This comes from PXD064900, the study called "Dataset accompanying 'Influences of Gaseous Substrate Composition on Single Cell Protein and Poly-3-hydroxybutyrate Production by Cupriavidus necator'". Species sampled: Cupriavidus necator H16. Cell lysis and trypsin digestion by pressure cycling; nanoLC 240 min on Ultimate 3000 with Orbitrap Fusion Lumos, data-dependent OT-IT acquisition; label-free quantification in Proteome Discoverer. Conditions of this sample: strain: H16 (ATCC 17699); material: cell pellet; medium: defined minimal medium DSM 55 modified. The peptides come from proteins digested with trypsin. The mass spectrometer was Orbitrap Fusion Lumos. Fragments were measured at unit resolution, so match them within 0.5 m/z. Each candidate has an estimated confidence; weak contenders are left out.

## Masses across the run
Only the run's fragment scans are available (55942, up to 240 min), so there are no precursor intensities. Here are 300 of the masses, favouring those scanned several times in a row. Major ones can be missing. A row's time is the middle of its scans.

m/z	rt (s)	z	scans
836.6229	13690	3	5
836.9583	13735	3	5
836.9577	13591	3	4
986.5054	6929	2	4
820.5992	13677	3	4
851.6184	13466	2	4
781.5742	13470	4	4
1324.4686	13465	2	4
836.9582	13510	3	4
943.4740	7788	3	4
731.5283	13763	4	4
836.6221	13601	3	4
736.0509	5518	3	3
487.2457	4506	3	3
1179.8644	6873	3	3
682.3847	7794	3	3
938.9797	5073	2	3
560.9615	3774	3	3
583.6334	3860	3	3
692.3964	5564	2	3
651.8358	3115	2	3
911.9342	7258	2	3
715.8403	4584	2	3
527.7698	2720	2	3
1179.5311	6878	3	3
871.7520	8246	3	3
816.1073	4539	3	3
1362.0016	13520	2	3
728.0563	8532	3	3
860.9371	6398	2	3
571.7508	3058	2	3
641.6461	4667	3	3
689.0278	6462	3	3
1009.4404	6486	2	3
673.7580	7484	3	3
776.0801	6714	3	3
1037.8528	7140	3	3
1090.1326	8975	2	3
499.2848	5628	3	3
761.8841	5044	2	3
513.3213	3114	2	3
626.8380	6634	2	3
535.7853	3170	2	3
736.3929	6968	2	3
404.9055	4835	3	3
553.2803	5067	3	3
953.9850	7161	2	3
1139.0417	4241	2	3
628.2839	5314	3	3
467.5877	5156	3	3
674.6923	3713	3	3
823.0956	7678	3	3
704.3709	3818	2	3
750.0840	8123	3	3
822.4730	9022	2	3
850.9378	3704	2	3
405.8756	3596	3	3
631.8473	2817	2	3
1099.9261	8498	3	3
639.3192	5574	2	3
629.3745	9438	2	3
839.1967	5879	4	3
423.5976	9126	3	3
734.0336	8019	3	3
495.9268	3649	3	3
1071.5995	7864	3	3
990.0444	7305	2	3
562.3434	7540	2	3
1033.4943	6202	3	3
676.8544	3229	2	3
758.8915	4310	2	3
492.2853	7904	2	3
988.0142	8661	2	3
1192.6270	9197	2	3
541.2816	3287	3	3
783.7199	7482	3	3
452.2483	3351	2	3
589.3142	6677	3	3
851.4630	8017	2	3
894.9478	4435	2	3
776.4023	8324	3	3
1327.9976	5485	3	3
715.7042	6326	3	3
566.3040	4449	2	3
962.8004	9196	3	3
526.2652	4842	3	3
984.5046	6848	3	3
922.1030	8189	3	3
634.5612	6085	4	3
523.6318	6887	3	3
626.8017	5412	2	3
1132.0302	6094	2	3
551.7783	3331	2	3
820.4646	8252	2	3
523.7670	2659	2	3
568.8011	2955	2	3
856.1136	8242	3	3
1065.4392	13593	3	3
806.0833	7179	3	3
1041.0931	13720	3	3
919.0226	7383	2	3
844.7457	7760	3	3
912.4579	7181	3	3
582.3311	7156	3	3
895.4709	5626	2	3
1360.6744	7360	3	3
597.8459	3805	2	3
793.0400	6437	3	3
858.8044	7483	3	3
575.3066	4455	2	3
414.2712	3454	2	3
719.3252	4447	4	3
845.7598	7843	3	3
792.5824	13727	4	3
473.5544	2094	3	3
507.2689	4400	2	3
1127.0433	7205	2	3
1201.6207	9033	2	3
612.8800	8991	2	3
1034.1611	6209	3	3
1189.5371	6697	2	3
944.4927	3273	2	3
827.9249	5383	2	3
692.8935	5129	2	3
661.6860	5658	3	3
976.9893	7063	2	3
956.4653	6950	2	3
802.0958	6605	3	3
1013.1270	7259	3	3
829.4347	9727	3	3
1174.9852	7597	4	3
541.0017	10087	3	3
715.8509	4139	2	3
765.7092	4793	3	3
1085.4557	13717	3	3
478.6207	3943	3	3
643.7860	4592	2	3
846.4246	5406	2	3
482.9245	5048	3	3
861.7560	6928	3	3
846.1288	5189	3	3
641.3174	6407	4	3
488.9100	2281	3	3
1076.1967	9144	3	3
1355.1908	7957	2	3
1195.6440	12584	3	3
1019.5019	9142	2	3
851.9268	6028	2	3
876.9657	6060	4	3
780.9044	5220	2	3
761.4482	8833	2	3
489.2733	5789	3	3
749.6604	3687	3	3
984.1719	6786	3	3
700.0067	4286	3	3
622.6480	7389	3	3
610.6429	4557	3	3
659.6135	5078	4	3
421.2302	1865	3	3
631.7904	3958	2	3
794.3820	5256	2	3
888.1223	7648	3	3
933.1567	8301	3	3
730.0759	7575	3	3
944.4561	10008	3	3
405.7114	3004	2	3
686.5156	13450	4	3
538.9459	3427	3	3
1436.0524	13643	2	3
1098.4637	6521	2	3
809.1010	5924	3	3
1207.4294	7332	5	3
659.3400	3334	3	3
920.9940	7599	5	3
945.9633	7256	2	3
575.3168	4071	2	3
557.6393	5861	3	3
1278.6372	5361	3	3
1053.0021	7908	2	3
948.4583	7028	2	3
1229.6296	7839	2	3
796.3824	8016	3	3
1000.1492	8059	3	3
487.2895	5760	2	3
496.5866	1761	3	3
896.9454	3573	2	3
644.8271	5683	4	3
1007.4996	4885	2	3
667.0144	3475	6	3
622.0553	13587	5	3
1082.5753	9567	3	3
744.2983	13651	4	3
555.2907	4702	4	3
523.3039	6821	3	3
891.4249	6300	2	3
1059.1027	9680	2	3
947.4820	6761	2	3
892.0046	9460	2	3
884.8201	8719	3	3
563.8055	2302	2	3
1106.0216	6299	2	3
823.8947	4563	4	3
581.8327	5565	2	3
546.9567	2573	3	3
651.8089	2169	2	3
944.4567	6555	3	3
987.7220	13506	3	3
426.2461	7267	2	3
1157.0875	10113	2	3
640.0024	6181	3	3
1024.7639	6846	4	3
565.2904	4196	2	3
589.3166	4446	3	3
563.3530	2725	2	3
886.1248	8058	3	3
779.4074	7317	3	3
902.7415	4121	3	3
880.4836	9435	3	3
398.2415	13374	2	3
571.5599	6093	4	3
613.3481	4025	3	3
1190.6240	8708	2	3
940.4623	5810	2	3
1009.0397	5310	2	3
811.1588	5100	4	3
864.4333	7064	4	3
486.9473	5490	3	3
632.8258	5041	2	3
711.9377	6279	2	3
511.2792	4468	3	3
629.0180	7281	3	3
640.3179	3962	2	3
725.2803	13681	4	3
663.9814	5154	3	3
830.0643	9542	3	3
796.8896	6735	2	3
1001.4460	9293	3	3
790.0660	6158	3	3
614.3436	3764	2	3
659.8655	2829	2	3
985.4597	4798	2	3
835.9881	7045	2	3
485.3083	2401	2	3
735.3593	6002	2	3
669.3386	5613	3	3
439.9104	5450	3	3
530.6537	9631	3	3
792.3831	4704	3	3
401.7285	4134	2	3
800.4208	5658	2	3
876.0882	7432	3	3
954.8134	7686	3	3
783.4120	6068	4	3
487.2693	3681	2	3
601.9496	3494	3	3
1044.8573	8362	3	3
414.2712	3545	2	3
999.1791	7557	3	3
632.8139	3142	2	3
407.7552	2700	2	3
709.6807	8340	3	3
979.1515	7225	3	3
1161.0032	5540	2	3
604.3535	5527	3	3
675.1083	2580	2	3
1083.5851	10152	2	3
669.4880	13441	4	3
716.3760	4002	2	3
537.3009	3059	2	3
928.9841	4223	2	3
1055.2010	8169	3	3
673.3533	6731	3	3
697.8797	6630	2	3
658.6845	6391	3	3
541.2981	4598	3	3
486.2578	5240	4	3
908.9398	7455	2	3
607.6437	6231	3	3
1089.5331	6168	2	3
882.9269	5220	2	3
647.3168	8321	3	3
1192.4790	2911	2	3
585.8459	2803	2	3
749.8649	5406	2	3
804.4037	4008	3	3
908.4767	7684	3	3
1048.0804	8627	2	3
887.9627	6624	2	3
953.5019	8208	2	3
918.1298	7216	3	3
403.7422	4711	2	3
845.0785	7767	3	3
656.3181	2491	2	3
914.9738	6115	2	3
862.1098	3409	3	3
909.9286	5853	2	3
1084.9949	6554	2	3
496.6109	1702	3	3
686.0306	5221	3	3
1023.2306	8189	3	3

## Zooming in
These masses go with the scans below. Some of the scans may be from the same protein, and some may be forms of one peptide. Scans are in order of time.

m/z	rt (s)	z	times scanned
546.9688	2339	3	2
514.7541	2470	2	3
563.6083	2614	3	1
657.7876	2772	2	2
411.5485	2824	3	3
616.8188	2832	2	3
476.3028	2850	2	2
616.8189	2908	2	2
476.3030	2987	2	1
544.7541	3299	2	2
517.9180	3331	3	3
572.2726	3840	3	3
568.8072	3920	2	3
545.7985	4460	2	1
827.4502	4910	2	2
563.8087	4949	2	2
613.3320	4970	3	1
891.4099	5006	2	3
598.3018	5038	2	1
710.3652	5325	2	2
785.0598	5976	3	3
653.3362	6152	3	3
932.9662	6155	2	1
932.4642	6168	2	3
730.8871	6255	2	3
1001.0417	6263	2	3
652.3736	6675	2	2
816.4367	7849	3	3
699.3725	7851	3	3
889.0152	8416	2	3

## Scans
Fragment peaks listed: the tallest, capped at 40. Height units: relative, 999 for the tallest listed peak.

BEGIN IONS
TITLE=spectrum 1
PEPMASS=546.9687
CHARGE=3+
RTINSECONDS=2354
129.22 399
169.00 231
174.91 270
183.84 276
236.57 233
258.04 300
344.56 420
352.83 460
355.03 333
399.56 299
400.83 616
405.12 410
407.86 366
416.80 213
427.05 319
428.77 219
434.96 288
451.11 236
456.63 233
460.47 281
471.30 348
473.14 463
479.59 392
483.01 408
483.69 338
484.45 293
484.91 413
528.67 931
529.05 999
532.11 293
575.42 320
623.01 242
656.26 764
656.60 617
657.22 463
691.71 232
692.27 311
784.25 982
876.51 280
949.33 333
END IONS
Marked peaks:
ion	m/z
y1 +R	174.91
y4 +PAQ	471.30
y4++	236.57
y6 +AN	656.26
y7 +Q	784.25
b5	529.05
ID: ITKVSQPTQANPAQR (medium, 70%)

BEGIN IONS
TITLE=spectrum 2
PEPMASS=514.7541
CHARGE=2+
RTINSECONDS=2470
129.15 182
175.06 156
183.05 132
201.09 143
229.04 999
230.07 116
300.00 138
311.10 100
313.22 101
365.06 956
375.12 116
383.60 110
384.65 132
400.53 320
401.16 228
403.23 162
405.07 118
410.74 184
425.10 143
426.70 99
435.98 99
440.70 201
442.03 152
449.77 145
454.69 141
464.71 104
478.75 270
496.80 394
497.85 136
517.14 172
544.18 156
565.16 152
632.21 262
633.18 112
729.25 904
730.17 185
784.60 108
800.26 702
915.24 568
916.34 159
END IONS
Marked peaks:
ion	m/z
y1 +R	175.06
y4 +DQV	517.14
y5 +D	632.21
y6 +P	729.25
y6++	365.06
y7 +A	800.26
y7++	400.53
y8 +D	915.24
b2 +ID	229.04
b3 +A	300.00
a2	201.09
y5 isotope	633.18
y6 isotope	730.17
y8 isotope	916.34
ID: IDAPDDQVR (high, 99%)

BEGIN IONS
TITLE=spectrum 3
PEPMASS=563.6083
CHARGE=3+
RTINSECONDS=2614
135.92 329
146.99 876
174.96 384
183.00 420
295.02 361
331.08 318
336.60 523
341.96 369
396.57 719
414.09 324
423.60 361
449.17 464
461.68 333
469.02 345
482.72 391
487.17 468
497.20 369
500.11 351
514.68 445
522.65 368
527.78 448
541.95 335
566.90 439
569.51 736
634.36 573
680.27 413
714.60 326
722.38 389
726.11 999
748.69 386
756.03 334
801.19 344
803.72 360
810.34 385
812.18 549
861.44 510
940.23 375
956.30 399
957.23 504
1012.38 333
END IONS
Marked peaks:
ion	m/z
y5	487.17
y6 +M[Oxidation]	634.36
y8 +QV	861.44
y14++	722.38
y16++ +SA	801.19
b2 +SS	174.96
b10	956.30
y1 or a2	146.99
ID: SSAGAHGLM[Oxidation]QVM[Oxidation]PATAK (high, 98%)

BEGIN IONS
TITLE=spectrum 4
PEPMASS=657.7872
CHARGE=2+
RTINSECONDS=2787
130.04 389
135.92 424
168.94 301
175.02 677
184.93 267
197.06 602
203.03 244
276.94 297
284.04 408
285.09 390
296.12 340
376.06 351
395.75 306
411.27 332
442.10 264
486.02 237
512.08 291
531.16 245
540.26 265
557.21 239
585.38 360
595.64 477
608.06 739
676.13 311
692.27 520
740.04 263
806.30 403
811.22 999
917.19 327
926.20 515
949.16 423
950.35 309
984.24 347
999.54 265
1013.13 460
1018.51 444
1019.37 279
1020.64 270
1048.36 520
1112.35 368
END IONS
Marked peaks:
ion	m/z
y4	540.26
y6 +EA	740.04
y7 +A	811.22
y8 +D	926.20
y9 +S	1013.13
y10 +V	1112.35
b2 +TT	203.03
b2-H2O	184.93
b3-H2O	284.04
b5-H2O	486.02
y1 or a2	175.02
b6-H2O or y10++	557.21
ID: TTVSDAEAM[Oxidation]AM[Oxidation]R (high, 99%)

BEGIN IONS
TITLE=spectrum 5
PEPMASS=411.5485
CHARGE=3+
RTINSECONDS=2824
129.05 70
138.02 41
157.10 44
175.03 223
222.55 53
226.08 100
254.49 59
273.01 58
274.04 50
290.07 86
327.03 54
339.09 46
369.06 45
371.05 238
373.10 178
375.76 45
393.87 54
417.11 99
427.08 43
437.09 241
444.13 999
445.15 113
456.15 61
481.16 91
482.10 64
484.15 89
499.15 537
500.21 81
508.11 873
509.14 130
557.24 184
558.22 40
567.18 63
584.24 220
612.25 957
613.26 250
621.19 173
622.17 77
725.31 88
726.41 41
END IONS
Marked peaks:
ion	m/z
y1 +R	175.03
y2 +D	290.07
y3 +M[Oxidation]	437.09
y4 +A	508.11
y4++	254.49
y5 +L	621.19
b2 +KP	226.08
b3 +T	327.03
b5 +GD	499.15
b6 +I	612.25
b7 +L	725.31
y1-H2O	157.10
y2-NH3	273.01
b5-H2O	481.16
b5 isotope	500.21
y4 isotope	509.14
b6 isotope	613.26
y5 isotope	622.17
b7 isotope	726.41
ID: KPTGDILAM[Oxidation]DR (high, 99%)

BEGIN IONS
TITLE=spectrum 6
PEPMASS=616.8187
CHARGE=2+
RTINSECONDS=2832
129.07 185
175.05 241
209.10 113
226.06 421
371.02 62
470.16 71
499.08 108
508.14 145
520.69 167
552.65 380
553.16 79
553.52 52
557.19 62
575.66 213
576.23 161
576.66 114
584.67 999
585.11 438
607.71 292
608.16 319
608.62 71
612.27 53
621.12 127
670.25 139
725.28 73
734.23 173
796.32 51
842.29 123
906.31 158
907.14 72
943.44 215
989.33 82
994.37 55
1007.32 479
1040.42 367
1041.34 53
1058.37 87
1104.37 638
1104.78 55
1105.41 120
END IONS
Same neutral mass as scan 5, at another charge and at about the same time. Recurring here: that scan's b2, b5, b6, b7, y1, y4 and y5.
Marked peaks:
ion	m/z
y1 +R	175.05
y4 +AM[Oxidation]D	508.14
y5 +L	621.12
y6 +I	734.23
y8 +GD	906.31
y9 +T	1007.32
y10 +P	1104.37
y10++	552.65
b2 +KP	226.06
b5 +TGD	499.08
b6 +I	612.27
b7 +L	725.28
b8 +A	796.32
b9 +M[Oxidation]	943.44
b10 +D	1058.37
y9-H2O	989.33
b2-NH3	209.10
b10-H2O	1040.42
precursor-H2O++	608.16
y8 isotope	907.14
ID: KPTGDILAM[Oxidation]DR (high, 99%)

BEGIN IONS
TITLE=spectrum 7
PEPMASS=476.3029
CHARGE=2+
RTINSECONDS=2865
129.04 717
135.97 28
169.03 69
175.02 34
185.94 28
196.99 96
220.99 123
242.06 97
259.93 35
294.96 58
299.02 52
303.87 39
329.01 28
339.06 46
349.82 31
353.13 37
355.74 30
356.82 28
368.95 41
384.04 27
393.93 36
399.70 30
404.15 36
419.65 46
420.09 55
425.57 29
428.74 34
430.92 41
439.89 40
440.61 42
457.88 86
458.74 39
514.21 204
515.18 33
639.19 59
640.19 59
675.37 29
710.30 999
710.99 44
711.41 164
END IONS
Marked peaks:
ion	m/z
y1 +R	175.02
y4 +PLE	514.21
y6 +PV	710.30
y7++ +K	419.65
b2 +IK	242.06
b3 +P	339.06
y4 isotope	515.18
ID: IKPVPLER (high, 99%)

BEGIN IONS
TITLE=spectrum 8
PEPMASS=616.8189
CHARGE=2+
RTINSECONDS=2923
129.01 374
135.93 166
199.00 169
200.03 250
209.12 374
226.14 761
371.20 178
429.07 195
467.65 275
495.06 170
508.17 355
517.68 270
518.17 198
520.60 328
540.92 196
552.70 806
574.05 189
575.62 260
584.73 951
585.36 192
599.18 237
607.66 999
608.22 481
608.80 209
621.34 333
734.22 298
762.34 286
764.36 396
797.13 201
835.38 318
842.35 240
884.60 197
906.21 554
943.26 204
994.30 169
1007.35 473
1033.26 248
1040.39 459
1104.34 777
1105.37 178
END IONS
Same precursor as scan 6, but 2 min later. Shared peaks include scan 6's b9, y4, y5, y6, y8, y9, y10 and y10++.
Marked peaks:
ion	m/z
y4	508.17
y5 +L	621.34
y6 +I	734.22
y8 +GD	906.21
y9 +T	1007.35
y10 +P	1104.34
y10++	552.70
b2 +KP	226.14
b9	943.26
b2-NH3	209.12
b10-H2O	1040.39
precursor-H2O++	607.66
y10 isotope	1105.37
ID: KPTGDILAM[Oxidation]DR (high, 99%)

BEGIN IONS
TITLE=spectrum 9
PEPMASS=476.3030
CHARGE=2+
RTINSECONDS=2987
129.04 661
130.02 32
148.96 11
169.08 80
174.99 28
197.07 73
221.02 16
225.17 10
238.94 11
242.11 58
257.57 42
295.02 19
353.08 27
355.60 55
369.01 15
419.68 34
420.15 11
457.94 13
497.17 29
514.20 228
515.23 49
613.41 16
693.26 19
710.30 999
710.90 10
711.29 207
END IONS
The same precursor as scan 7, but 2 min later. Shared peaks include scan 7's b2, y1, y4, y6 and y7++.
Marked peaks:
ion	m/z
y1 +R	174.99
y4 +PLE	514.20
y4++	257.57
y6 +PV	710.30
y6++	355.60
y7++ +K	419.68
b2 +IK	242.11
y4-NH3	497.17
y4 isotope	515.23
ID: IKPVPLER (high, 99%)

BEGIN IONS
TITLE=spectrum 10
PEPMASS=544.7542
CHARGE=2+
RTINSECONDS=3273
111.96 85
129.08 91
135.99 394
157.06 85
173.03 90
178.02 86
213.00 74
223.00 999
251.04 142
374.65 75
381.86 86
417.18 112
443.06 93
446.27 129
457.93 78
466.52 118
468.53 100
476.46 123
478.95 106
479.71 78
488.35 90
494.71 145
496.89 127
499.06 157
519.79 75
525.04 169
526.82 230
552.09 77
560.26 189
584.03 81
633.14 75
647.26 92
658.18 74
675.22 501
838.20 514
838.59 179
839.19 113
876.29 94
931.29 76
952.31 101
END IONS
Marked peaks:
ion	m/z
y5	560.26
y6 +D	675.22
y7 +Y	838.20
b2 +SY	251.04
y1-H2O	157.06
y6-NH3	658.18
a2	223.00
immonium Y	135.99
ID: SYYDSNIAR (fairly high, 90%)

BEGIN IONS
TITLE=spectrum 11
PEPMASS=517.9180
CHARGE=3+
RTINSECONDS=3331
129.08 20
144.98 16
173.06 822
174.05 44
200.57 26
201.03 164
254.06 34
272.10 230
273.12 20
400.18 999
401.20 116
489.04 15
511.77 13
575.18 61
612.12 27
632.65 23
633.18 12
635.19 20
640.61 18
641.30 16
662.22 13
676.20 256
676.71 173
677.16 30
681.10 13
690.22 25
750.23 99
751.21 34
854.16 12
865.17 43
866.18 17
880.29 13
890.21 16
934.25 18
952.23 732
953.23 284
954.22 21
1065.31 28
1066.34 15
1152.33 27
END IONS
Marked peaks:
ion	m/z
y3 +PRK	400.18
y3++	200.57
y9++	575.18
y10++ +D	632.65
y11++ +S	676.20
b2 +SL	201.03
b8	890.21
b10 +FD	1152.33
a2	173.06
y3 isotope	401.20
ID: SLSDDRSEFDPRK (fairly high, 90%)

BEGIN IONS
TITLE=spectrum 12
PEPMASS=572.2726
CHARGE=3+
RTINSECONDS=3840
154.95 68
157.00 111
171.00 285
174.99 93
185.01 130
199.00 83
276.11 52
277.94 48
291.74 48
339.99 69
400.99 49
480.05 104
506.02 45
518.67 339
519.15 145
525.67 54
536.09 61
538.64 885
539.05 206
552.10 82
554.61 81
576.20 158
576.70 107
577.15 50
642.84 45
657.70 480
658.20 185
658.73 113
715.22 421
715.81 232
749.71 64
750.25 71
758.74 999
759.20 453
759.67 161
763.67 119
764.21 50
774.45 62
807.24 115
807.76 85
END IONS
Marked peaks:
ion	m/z
y1 +R	174.99
y6	759.20
y8++ +YN	518.67
y9++ +D	576.20
y10++ +Y	657.70
y11++ +D	715.22
y12++ +S	758.74
y13++ +P	807.24
y13+++	538.64
b2 +TP	199.00
b4 +SD	400.99
y1-H2O	157.00
y12-H2O++	749.71
a2	171.00
a5	536.09
ID: TPSDYDYNVEVTRR (high, 99%)

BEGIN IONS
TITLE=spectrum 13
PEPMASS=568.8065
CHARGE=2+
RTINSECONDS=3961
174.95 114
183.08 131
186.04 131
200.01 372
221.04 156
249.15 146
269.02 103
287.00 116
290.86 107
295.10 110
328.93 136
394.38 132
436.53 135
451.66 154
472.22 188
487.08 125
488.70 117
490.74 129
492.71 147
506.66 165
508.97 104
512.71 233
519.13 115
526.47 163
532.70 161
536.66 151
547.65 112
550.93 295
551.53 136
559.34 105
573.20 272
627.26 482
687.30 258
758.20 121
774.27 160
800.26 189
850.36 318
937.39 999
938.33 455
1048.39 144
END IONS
Marked peaks:
ion	m/z
y1 +R	174.95
y4 +ALL	472.22
y5 +T	573.20
y6 +N	687.30
y7 +Y	850.36
y8 +S	937.39
b2 +AQ	200.01
b3 +S	287.00
b2-NH3	183.08
b3-H2O	269.02
y8 isotope	938.33
ID: AQSYNTALLR (high, 99%)

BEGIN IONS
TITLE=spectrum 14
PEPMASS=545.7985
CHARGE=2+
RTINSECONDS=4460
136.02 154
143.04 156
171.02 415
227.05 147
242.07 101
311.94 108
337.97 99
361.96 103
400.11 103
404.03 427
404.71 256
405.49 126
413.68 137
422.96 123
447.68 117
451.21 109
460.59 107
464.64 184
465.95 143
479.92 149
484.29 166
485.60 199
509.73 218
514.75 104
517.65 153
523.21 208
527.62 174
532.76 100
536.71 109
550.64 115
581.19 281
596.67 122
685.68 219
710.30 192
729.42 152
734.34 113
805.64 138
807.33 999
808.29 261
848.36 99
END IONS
Marked peaks:
ion	m/z
y5	581.19
y6 +E	710.30
y7 +P	807.33
y7++	404.03
b2 +AV	171.02
a2	143.04
precursor-H2O++	536.71
y7 isotope	808.29
ID: AVIPESTFAR (fairly high, 90%)

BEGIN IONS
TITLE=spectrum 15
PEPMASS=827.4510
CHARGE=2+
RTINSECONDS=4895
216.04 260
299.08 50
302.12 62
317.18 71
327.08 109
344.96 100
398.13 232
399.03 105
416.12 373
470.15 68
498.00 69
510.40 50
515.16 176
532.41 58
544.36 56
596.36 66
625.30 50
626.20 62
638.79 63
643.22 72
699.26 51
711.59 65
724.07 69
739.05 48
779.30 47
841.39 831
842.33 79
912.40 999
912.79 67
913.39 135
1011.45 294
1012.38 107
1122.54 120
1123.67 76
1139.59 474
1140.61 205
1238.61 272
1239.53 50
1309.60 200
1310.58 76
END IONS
Marked peaks:
ion	m/z
y8	841.39
y9 +A	912.40
y10 +V	1011.45
y11 +Q	1139.59
y12 +V	1238.61
y13 +A	1309.60
b2 +NT	216.04
b3 +E	344.96
b5 +AV	515.16
b6 +Q	643.22
y3-H2O	299.08
y11-NH3	1122.54
b3-H2O	327.08
b6-H2O	625.30
b6-NH3	626.20
b4-H2O or y4-H2O	398.13
b4 or y4	416.12
y8 isotope	842.33
y10 isotope	1012.38
y11-NH3 isotope	1123.67
y11 isotope	1140.61
y12 isotope	1239.53
y13 isotope	1310.58
ID: NTEAVQVAPNTLVAAR (high, 99%)

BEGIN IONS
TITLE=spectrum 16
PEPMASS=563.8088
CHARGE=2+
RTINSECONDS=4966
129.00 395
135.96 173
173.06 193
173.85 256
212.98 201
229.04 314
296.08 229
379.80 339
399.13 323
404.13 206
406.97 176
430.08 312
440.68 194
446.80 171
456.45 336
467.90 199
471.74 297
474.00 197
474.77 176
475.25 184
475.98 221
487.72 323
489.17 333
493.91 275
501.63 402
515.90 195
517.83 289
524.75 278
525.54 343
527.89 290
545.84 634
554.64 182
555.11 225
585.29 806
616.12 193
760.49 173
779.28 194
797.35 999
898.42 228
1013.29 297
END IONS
Marked peaks:
ion	m/z
y5	585.29
y7 +PD	797.35
y8 +T	898.42
b2 +ID	229.04
y7-H2O	779.28
y8-H2O++	440.68
y7++ or a4	399.13
precursor-H2O++	554.64
ID: IDTPDPLTVR (fairly high, 90%)

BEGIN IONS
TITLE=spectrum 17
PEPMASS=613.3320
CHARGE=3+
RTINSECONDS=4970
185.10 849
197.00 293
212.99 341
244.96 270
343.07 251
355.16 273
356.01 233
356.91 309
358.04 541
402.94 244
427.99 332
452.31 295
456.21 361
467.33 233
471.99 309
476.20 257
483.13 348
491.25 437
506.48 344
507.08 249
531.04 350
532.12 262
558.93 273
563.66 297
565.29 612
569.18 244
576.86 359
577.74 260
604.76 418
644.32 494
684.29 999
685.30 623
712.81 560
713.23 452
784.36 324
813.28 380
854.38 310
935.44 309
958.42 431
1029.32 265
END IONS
Marked peaks:
ion	m/z
y4	456.21
y6++ +TK	343.07
y8 +SY	935.44
y13++	712.81
y15++ +NS	813.28
b2 +LV	212.99
b9++	452.31
a2	185.10
ID: LVNSPGSFTSYTKPIAR (fairly high, 90%)

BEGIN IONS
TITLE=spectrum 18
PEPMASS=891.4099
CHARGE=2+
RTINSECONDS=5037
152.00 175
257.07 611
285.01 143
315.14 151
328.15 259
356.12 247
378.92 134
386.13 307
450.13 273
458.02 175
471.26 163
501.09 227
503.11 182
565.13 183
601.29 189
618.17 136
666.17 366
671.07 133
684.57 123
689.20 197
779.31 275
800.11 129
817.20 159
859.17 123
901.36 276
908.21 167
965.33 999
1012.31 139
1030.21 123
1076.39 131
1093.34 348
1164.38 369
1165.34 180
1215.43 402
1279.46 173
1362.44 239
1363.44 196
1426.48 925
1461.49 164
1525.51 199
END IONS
Marked peaks:
ion	m/z
y3 +GM[Oxidation]R	378.92
y4 +A	450.13
y5 +D	565.13
y6 +T	666.17
y7 +L	779.31
y8 +E	908.21
y9 +G	965.33
y10 +Q	1093.34
y11 +A	1164.38
y12 +D	1279.46
y13 +F	1426.48
y14 +V	1525.51
b3 +AGQ	257.07
b4 +V	356.12
b5 +F	503.11
b6 +D	618.17
b7 +A	689.20
b8 +Q	817.20
y10-NH3	1076.39
b6-NH3	601.29
b7-H2O	671.07
a4	328.15
y11 isotope	1165.34
ID: AGQVFDAQGELTDAGM[Oxidation]R (high, 99%)

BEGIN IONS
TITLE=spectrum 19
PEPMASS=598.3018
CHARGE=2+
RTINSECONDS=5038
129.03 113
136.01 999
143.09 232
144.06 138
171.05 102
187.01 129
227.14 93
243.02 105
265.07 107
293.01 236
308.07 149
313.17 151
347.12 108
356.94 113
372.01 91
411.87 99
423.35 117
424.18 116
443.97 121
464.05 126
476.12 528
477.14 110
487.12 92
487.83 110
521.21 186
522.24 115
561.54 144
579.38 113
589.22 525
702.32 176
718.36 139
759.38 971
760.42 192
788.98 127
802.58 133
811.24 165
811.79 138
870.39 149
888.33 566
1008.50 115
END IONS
Marked peaks:
ion	m/z
y3 +TAR	347.12
y4 +E	476.12
y6 +LL	702.32
y7 +G	759.38
y8 +E	888.33
b3 +SGY	308.07
y8-H2O	870.39
immonium Y	136.01
y4 isotope	477.14
y7 isotope	760.42
ID: SGYEGLLETAR (high, 99%)

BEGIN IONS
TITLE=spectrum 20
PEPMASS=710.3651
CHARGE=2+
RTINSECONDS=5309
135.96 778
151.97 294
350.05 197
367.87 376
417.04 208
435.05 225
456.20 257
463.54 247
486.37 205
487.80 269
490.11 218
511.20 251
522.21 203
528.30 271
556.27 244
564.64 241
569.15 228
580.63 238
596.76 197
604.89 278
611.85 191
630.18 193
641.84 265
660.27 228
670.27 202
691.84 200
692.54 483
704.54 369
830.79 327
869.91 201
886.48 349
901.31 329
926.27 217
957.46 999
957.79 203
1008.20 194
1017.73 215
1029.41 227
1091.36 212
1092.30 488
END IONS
Marked peaks:
ion	m/z
y6	630.18
y8 +QQ	886.48
y9 +A	957.46
b3 +EGY	350.05
a4 or y8-H2O++	435.05
immonium Y	135.96
ID: EGYIAQQAAELAR (fairly high, 90%)

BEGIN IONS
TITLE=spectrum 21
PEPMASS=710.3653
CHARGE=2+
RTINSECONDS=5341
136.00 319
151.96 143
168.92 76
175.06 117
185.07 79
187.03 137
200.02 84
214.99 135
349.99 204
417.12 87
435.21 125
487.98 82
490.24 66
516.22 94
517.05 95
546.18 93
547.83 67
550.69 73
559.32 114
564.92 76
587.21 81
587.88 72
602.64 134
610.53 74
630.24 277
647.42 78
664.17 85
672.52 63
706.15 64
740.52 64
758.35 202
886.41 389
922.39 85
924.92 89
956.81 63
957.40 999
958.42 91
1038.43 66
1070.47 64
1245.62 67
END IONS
The same precursor as scan 20. Recurring here: that scan's b3, y6, y8 and y9.
Marked peaks:
ion	m/z
y1 +R	175.06
y4 +ELA	487.98
y5 +A	559.32
y6 +A	630.24
y7 +Q	758.35
y8 +Q	886.41
y9 +A	957.40
y10 +I	1070.47
b2 +EG	187.03
b3 +Y	349.99
b12	1245.62
y7-H2O	740.52
b2-H2O	168.92
b5-H2O	516.22
a4	435.21
immonium Y	136.00
y9 isotope	958.42
ID: EGYIAQQAAELAR (high, 99%)

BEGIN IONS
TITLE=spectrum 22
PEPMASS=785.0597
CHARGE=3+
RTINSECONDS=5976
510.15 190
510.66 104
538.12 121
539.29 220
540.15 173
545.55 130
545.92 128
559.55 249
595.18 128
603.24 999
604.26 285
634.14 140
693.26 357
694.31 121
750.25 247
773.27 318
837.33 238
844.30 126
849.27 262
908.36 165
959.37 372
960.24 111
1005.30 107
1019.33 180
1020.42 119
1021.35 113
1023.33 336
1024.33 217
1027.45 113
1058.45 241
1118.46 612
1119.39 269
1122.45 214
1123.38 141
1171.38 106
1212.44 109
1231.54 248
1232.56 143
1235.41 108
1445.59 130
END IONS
Marked peaks:
ion	m/z
y5	603.24
y6 +M[Oxidation]	750.25
y7 +S	837.33
y8 +A	908.36
y9 +D	1023.33
y10 +V	1122.45
y11 +I	1235.41
b7	693.26
b10 +PND	1019.33
b10++	510.15
b11 +V	1118.46
b11++	559.55
b12 +I	1231.54
b14 +VD	1445.59
y9-H2O	1005.30
b8-NH3 or y14-H2O++	773.27
b7 isotope	694.31
b10 isotope	1020.42
y9 isotope	1024.33
b11 isotope	1119.39
y10 isotope	1123.38
b12 isotope	1232.56
ID: GISNLHAPNDVIVDASM[Oxidation]PAM[Oxidation]IR (fairly high, 90%)

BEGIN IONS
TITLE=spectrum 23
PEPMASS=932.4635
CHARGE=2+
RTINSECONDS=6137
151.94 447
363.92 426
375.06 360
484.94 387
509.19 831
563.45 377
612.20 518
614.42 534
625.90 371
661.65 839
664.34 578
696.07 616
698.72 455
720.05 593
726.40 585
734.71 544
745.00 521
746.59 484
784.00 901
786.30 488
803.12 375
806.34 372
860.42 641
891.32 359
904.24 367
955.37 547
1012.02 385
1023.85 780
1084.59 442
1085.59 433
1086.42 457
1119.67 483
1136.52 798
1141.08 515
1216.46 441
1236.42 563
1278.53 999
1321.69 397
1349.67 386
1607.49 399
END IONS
Marked peaks:
ion	m/z
y3 +LSR	375.06
y9	860.42
y11 +YL	1136.52
y13 +AA	1278.53
y14 +A	1349.67
b9	891.32
ID: SDPSQAAAYLGTAQGALSR (fairly high, 90%)

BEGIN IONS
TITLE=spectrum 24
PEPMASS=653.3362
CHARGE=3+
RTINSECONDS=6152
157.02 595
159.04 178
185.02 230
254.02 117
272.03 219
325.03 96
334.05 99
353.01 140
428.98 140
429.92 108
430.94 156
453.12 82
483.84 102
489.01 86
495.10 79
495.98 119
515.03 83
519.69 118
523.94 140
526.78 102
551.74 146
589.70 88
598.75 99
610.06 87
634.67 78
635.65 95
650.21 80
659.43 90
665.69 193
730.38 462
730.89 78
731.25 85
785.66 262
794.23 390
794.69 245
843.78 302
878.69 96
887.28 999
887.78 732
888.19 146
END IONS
Marked peaks:
ion	m/z
y8++	495.10
y9++ +N	551.74
y11++ +ID	665.69
y12++ +E	730.38
y13++ +Q	794.23
y14++ +V	843.78
y15++ +S	887.28
b2 +AI	185.02
b3 +S	272.03
b8++	428.98
b3-H2O	254.02
a2 or y1-H2O	157.02
ID: AISVQEIDNVVRDQSER (high, 99%)

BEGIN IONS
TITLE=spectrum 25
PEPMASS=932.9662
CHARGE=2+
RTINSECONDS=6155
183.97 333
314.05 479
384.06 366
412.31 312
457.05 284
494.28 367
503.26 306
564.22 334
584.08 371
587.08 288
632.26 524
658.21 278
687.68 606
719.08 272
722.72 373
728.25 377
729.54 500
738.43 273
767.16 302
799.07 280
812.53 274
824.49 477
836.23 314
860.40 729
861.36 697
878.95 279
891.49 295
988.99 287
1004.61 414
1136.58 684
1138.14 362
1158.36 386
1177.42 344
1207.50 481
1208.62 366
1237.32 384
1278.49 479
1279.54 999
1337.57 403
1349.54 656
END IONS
Marked peaks:
ion	m/z
y5	503.26
y9	860.40
y11 +YL	1136.58
y12 +A	1207.50
y13 +A	1278.49
y14 +A	1349.54
b8	728.25
b9 +Y	891.49
y12 isotope	1208.62
ID: SDPSQAAAYLGTAQGALSR picked at isotope +1 (fairly high, 90%)

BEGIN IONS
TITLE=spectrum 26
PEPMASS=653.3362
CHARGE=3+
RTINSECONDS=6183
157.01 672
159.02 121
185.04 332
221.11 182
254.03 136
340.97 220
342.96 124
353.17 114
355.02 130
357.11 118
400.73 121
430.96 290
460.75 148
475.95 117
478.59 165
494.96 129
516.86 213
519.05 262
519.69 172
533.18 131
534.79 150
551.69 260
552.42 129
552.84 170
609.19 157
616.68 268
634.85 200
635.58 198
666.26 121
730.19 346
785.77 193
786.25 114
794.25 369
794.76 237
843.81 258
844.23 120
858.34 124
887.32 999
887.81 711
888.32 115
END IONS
The same precursor as scan 24. Shared peaks include that scan's b2, y8++, y9++, y12++, y13++, y14++ and y15++.
Marked peaks:
ion	m/z
y4	519.05
y8++	494.96
y9++ +N	551.69
y10++ +D	609.19
y11++ +I	666.26
y12++ +E	730.19
y13++ +Q	794.25
y14++ +V	843.81
y15++ +S	887.32
b2 +AI	185.04
b3-H2O	254.03
b4-H2O	353.17
a2 or y1-H2O	157.01
ID: AISVQEIDNVVRDQSER (high, 99%)

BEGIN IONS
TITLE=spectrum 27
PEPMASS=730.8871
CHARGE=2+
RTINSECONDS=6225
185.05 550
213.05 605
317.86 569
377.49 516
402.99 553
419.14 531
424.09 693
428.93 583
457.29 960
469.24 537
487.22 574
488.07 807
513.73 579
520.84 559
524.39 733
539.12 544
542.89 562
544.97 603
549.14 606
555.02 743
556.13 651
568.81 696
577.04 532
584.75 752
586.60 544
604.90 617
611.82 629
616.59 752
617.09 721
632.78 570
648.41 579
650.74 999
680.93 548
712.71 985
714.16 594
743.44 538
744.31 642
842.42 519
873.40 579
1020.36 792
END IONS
Marked peaks:
ion	m/z
b5	488.07
b8 +PSA	743.44
b9 +V	842.42
ID: LGM[Oxidation]VAPSAVTTTSLP (fairly high, 90%)

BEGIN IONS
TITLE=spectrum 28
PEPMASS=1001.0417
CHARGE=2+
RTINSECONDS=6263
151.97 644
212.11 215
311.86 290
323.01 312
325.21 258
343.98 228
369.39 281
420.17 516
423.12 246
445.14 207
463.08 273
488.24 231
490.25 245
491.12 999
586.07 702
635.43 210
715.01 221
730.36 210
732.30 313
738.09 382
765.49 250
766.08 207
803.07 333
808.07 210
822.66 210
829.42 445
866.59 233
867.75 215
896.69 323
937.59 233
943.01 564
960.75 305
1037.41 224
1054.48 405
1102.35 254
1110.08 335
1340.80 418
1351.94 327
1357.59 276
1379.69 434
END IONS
Marked peaks:
ion	m/z
y6	730.36
y9 +PLN	1054.48
y11++ +QS	635.43
y12 +A	1340.80
b3 +[Gln->pyro-Glu]-QPN	323.01
b4 +P	420.17
b5 +A	491.12
b8 +LGA	732.30
y9-NH3	1037.41
a5	463.08
a14	1357.59
ID: [Gln->pyro-Glu]-QPNPALGAQSPLNNDKLLK (fairly high, 90%)

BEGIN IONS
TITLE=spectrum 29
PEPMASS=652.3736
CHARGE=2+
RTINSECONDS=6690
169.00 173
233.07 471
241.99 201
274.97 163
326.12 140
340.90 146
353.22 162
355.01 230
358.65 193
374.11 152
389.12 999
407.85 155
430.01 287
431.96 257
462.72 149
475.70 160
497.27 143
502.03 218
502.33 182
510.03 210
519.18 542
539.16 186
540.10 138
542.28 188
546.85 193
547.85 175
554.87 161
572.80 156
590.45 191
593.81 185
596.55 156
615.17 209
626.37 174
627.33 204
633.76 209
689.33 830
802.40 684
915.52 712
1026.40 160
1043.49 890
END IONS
Marked peaks:
ion	m/z
y5	519.18
y7 +GI	689.33
y8 +L	802.40
y9 +I	915.52
y10 +Q	1043.49
b3 +M[Oxidation]IQ	389.12
b4 +I	502.03
b5 +L	615.17
a2	233.07
ID: M[Oxidation]IQILGISGSLR (high, 99%)

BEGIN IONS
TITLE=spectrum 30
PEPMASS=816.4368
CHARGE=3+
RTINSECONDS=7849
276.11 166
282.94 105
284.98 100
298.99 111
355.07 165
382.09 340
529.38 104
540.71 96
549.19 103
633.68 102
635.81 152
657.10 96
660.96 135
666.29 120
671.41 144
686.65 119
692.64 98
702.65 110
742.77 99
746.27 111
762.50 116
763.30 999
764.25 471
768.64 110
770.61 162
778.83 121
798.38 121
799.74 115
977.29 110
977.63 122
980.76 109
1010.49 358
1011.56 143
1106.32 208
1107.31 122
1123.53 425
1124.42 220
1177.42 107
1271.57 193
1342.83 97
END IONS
Marked peaks:
ion	m/z
y2 +TR	276.11
y5 +FNE	666.29
y6 +P	763.30
y6++	382.09
y10	1177.42
b10	1010.49
b11 +I	1123.53
b12++ +F	635.81
b13++ +A	671.41
y6-NH3 or y13-NH3++	746.27
y6 isotope	764.25
b10 isotope	1011.56
b11 isotope	1124.42
ID: STLVRPVEGAIFAETIPFNETR (fairly high, 90%)

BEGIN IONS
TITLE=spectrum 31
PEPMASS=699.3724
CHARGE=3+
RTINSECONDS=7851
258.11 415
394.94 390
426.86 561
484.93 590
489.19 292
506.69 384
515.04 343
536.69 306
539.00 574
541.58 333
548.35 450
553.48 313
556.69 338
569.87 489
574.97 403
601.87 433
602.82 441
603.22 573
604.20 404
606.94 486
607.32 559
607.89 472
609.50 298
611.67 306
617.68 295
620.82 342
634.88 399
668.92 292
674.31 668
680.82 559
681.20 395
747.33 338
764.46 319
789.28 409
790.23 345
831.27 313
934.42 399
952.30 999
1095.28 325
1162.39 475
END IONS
Marked peaks:
ion	m/z
y5	603.22
y6 +A	674.31
y7 +D	789.28
y8 +Y	952.30
y10 +PL	1162.39
b7	764.46
b14++	747.33
b9 or y17++	934.42
ID: LDIATLHGIPLYDADLEAR (fairly high, 90%)

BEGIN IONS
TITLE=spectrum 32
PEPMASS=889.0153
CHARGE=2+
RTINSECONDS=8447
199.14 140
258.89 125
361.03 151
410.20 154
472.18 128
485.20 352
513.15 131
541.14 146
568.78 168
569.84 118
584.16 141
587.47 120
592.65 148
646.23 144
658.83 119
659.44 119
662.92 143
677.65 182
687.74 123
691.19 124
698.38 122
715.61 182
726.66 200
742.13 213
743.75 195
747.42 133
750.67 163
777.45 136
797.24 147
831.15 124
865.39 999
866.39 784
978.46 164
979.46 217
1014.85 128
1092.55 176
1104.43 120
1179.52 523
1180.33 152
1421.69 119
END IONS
Marked peaks:
ion	m/z
y4	513.15
y5 +A	584.16
y8 +PAI	865.39
y9 +L	978.46
y10 +N	1092.55
y11 +S	1179.52
y13 +EI	1421.69
b4	485.20
a2	199.14
y11 isotope	1180.33
ID: LLEEISNLPAIAQLPR (high, 99%)

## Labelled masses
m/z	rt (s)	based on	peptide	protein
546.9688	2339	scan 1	ITKVSQPTQANPAQR (uncertain)	Periplasmic chaperone PpiD (Q0KBJ0), if the peptide is right
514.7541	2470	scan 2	IDAPDDQVR	Lytic transglycosylase domain-containing protein (Q0KF19)
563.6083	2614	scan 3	SSAGAHGLM[Oxidation]QVM[Oxidation]PATAK	Lytic transglycosylase domain-containing protein (Q0KF19)
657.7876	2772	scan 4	TTVSDAEAM[Oxidation]AM[Oxidation]R	Lytic transglycosylase domain-containing protein (Q0KF19)
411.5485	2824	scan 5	KPTGDILAM[Oxidation]DR	cbbAC
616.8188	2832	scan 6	KPTGDILAM[Oxidation]DR	cbbAC
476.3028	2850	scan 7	IKPVPLER	cbbAC
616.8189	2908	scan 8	KPTGDILAM[Oxidation]DR	cbbAC
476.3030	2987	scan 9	IKPVPLER	cbbAC
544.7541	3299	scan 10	SYYDSNIAR	Periplasmic chaperone PpiD (Q0KBJ0)
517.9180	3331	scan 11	SLSDDRSEFDPRK	cbbAC
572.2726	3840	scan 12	TPSDYDYNVEVTRR	cbbAC
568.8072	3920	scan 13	AQSYNTALLR	NAD(P)H-dependent oxidoreductase (Q0KB16)
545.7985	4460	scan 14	AVIPESTFAR	icd2
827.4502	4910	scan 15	NTEAVQVAPNTLVAAR	Periplasmic chaperone PpiD (Q0KBJ0)
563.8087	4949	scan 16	IDTPDPLTVR	ABC transporter substrate-binding protein (Q0K8E7)
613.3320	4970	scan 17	LVNSPGSFTSYTKPIAR	ABC transporter substrate-binding protein (Q0K8E7)
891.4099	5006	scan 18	AGQVFDAQGELTDAGM[Oxidation]R	NAD(P)H-dependent oxidoreductase (Q0KB16)
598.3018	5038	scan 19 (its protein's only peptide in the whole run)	SGYEGLLETAR	Major surface protein 3 (Q0K933) (rests on one peptide)
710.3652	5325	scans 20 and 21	EGYIAQQAAELAR	Periplasmic chaperone PpiD (Q0KBJ0)
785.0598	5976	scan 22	GISNLHAPNDVIVDASM[Oxidation]PAM[Oxidation]IR	icd2
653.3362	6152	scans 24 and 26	AISVQEIDNVVRDQSER	Periplasmic chaperone PpiD (Q0KBJ0)
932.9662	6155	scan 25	SDPSQAAAYLGTAQGALSR picked at isotope +1	Lytic transglycosylase domain-containing protein (Q0KF19)
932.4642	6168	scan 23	SDPSQAAAYLGTAQGALSR	Lytic transglycosylase domain-containing protein (Q0KF19)
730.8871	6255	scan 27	LGM[Oxidation]VAPSAVTTTSLP	Lytic transglycosylase domain-containing protein (Q0KF19)
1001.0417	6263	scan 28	[Gln->pyro-Glu]-QPNPALGAQSPLNNDKLLK	Periplasmic chaperone PpiD (Q0KBJ0)
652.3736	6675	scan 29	M[Oxidation]IQILGISGSLR	NAD(P)H-dependent oxidoreductase (Q0KB16)
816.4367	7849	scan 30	STLVRPVEGAIFAETIPFNETR	Lytic transglycosylase domain-containing protein (Q0KF19)
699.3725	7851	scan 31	LDIATLHGIPLYDADLEAR	NAD(P)H-dependent oxidoreductase (Q0KB16)
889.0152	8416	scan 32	LLEEISNLPAIAQLPR	Periplasmic chaperone PpiD (Q0KBJ0)

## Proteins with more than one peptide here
- Scans 2, 3, 4, 23, 25, 27 and 30: 6 peptides of Lytic transglycosylase domain-containing protein (H16_A0250, Q0KF19). These scans cover residues 101-109, 249-267, 393-404, 511-527, 587-608 and 636-650 of its 650 residues.
- Scans 5, 6, 7, 8, 9, 11 and 12: 4 peptides of Fructose-bisphosphate aldolase, chromosomal (cbbAC, Q59100). These scans cover residues 114-127, 206-216, 291-303 and 332-339 of its 345 residues.
- Scans 10, 15, 20, 21, 24, 26, 28 and 32: 6 peptides of Periplasmic chaperone PpiD (H16_A1499, Q0KBJ0). These scans cover residues 49-65, 114-129, 258-266, 440-458, 471-486 and 507-519 of its 644 residues. Scan 1 may belong here too.
- Scans 13, 18, 29 and 31: 4 peptides of NAD(P)H-dependent oxidoreductase (H16_A1676, Q0KB16). These scans cover residues 1-22, 34-52 and 151-167 of its 187 residues.
- Scans 14 and 22: 2 peptides of Isocitrate dehydrogenase [NADP] (icd2, Q0JZW1). These scans cover residues 339-360 and 377-386 of its 745 residues.
- Scans 16 and 17: 2 peptides of ABC transporter substrate-binding protein (H16_A2642, Q0K8E7). These scans cover residues 136-162 of its 543 residues.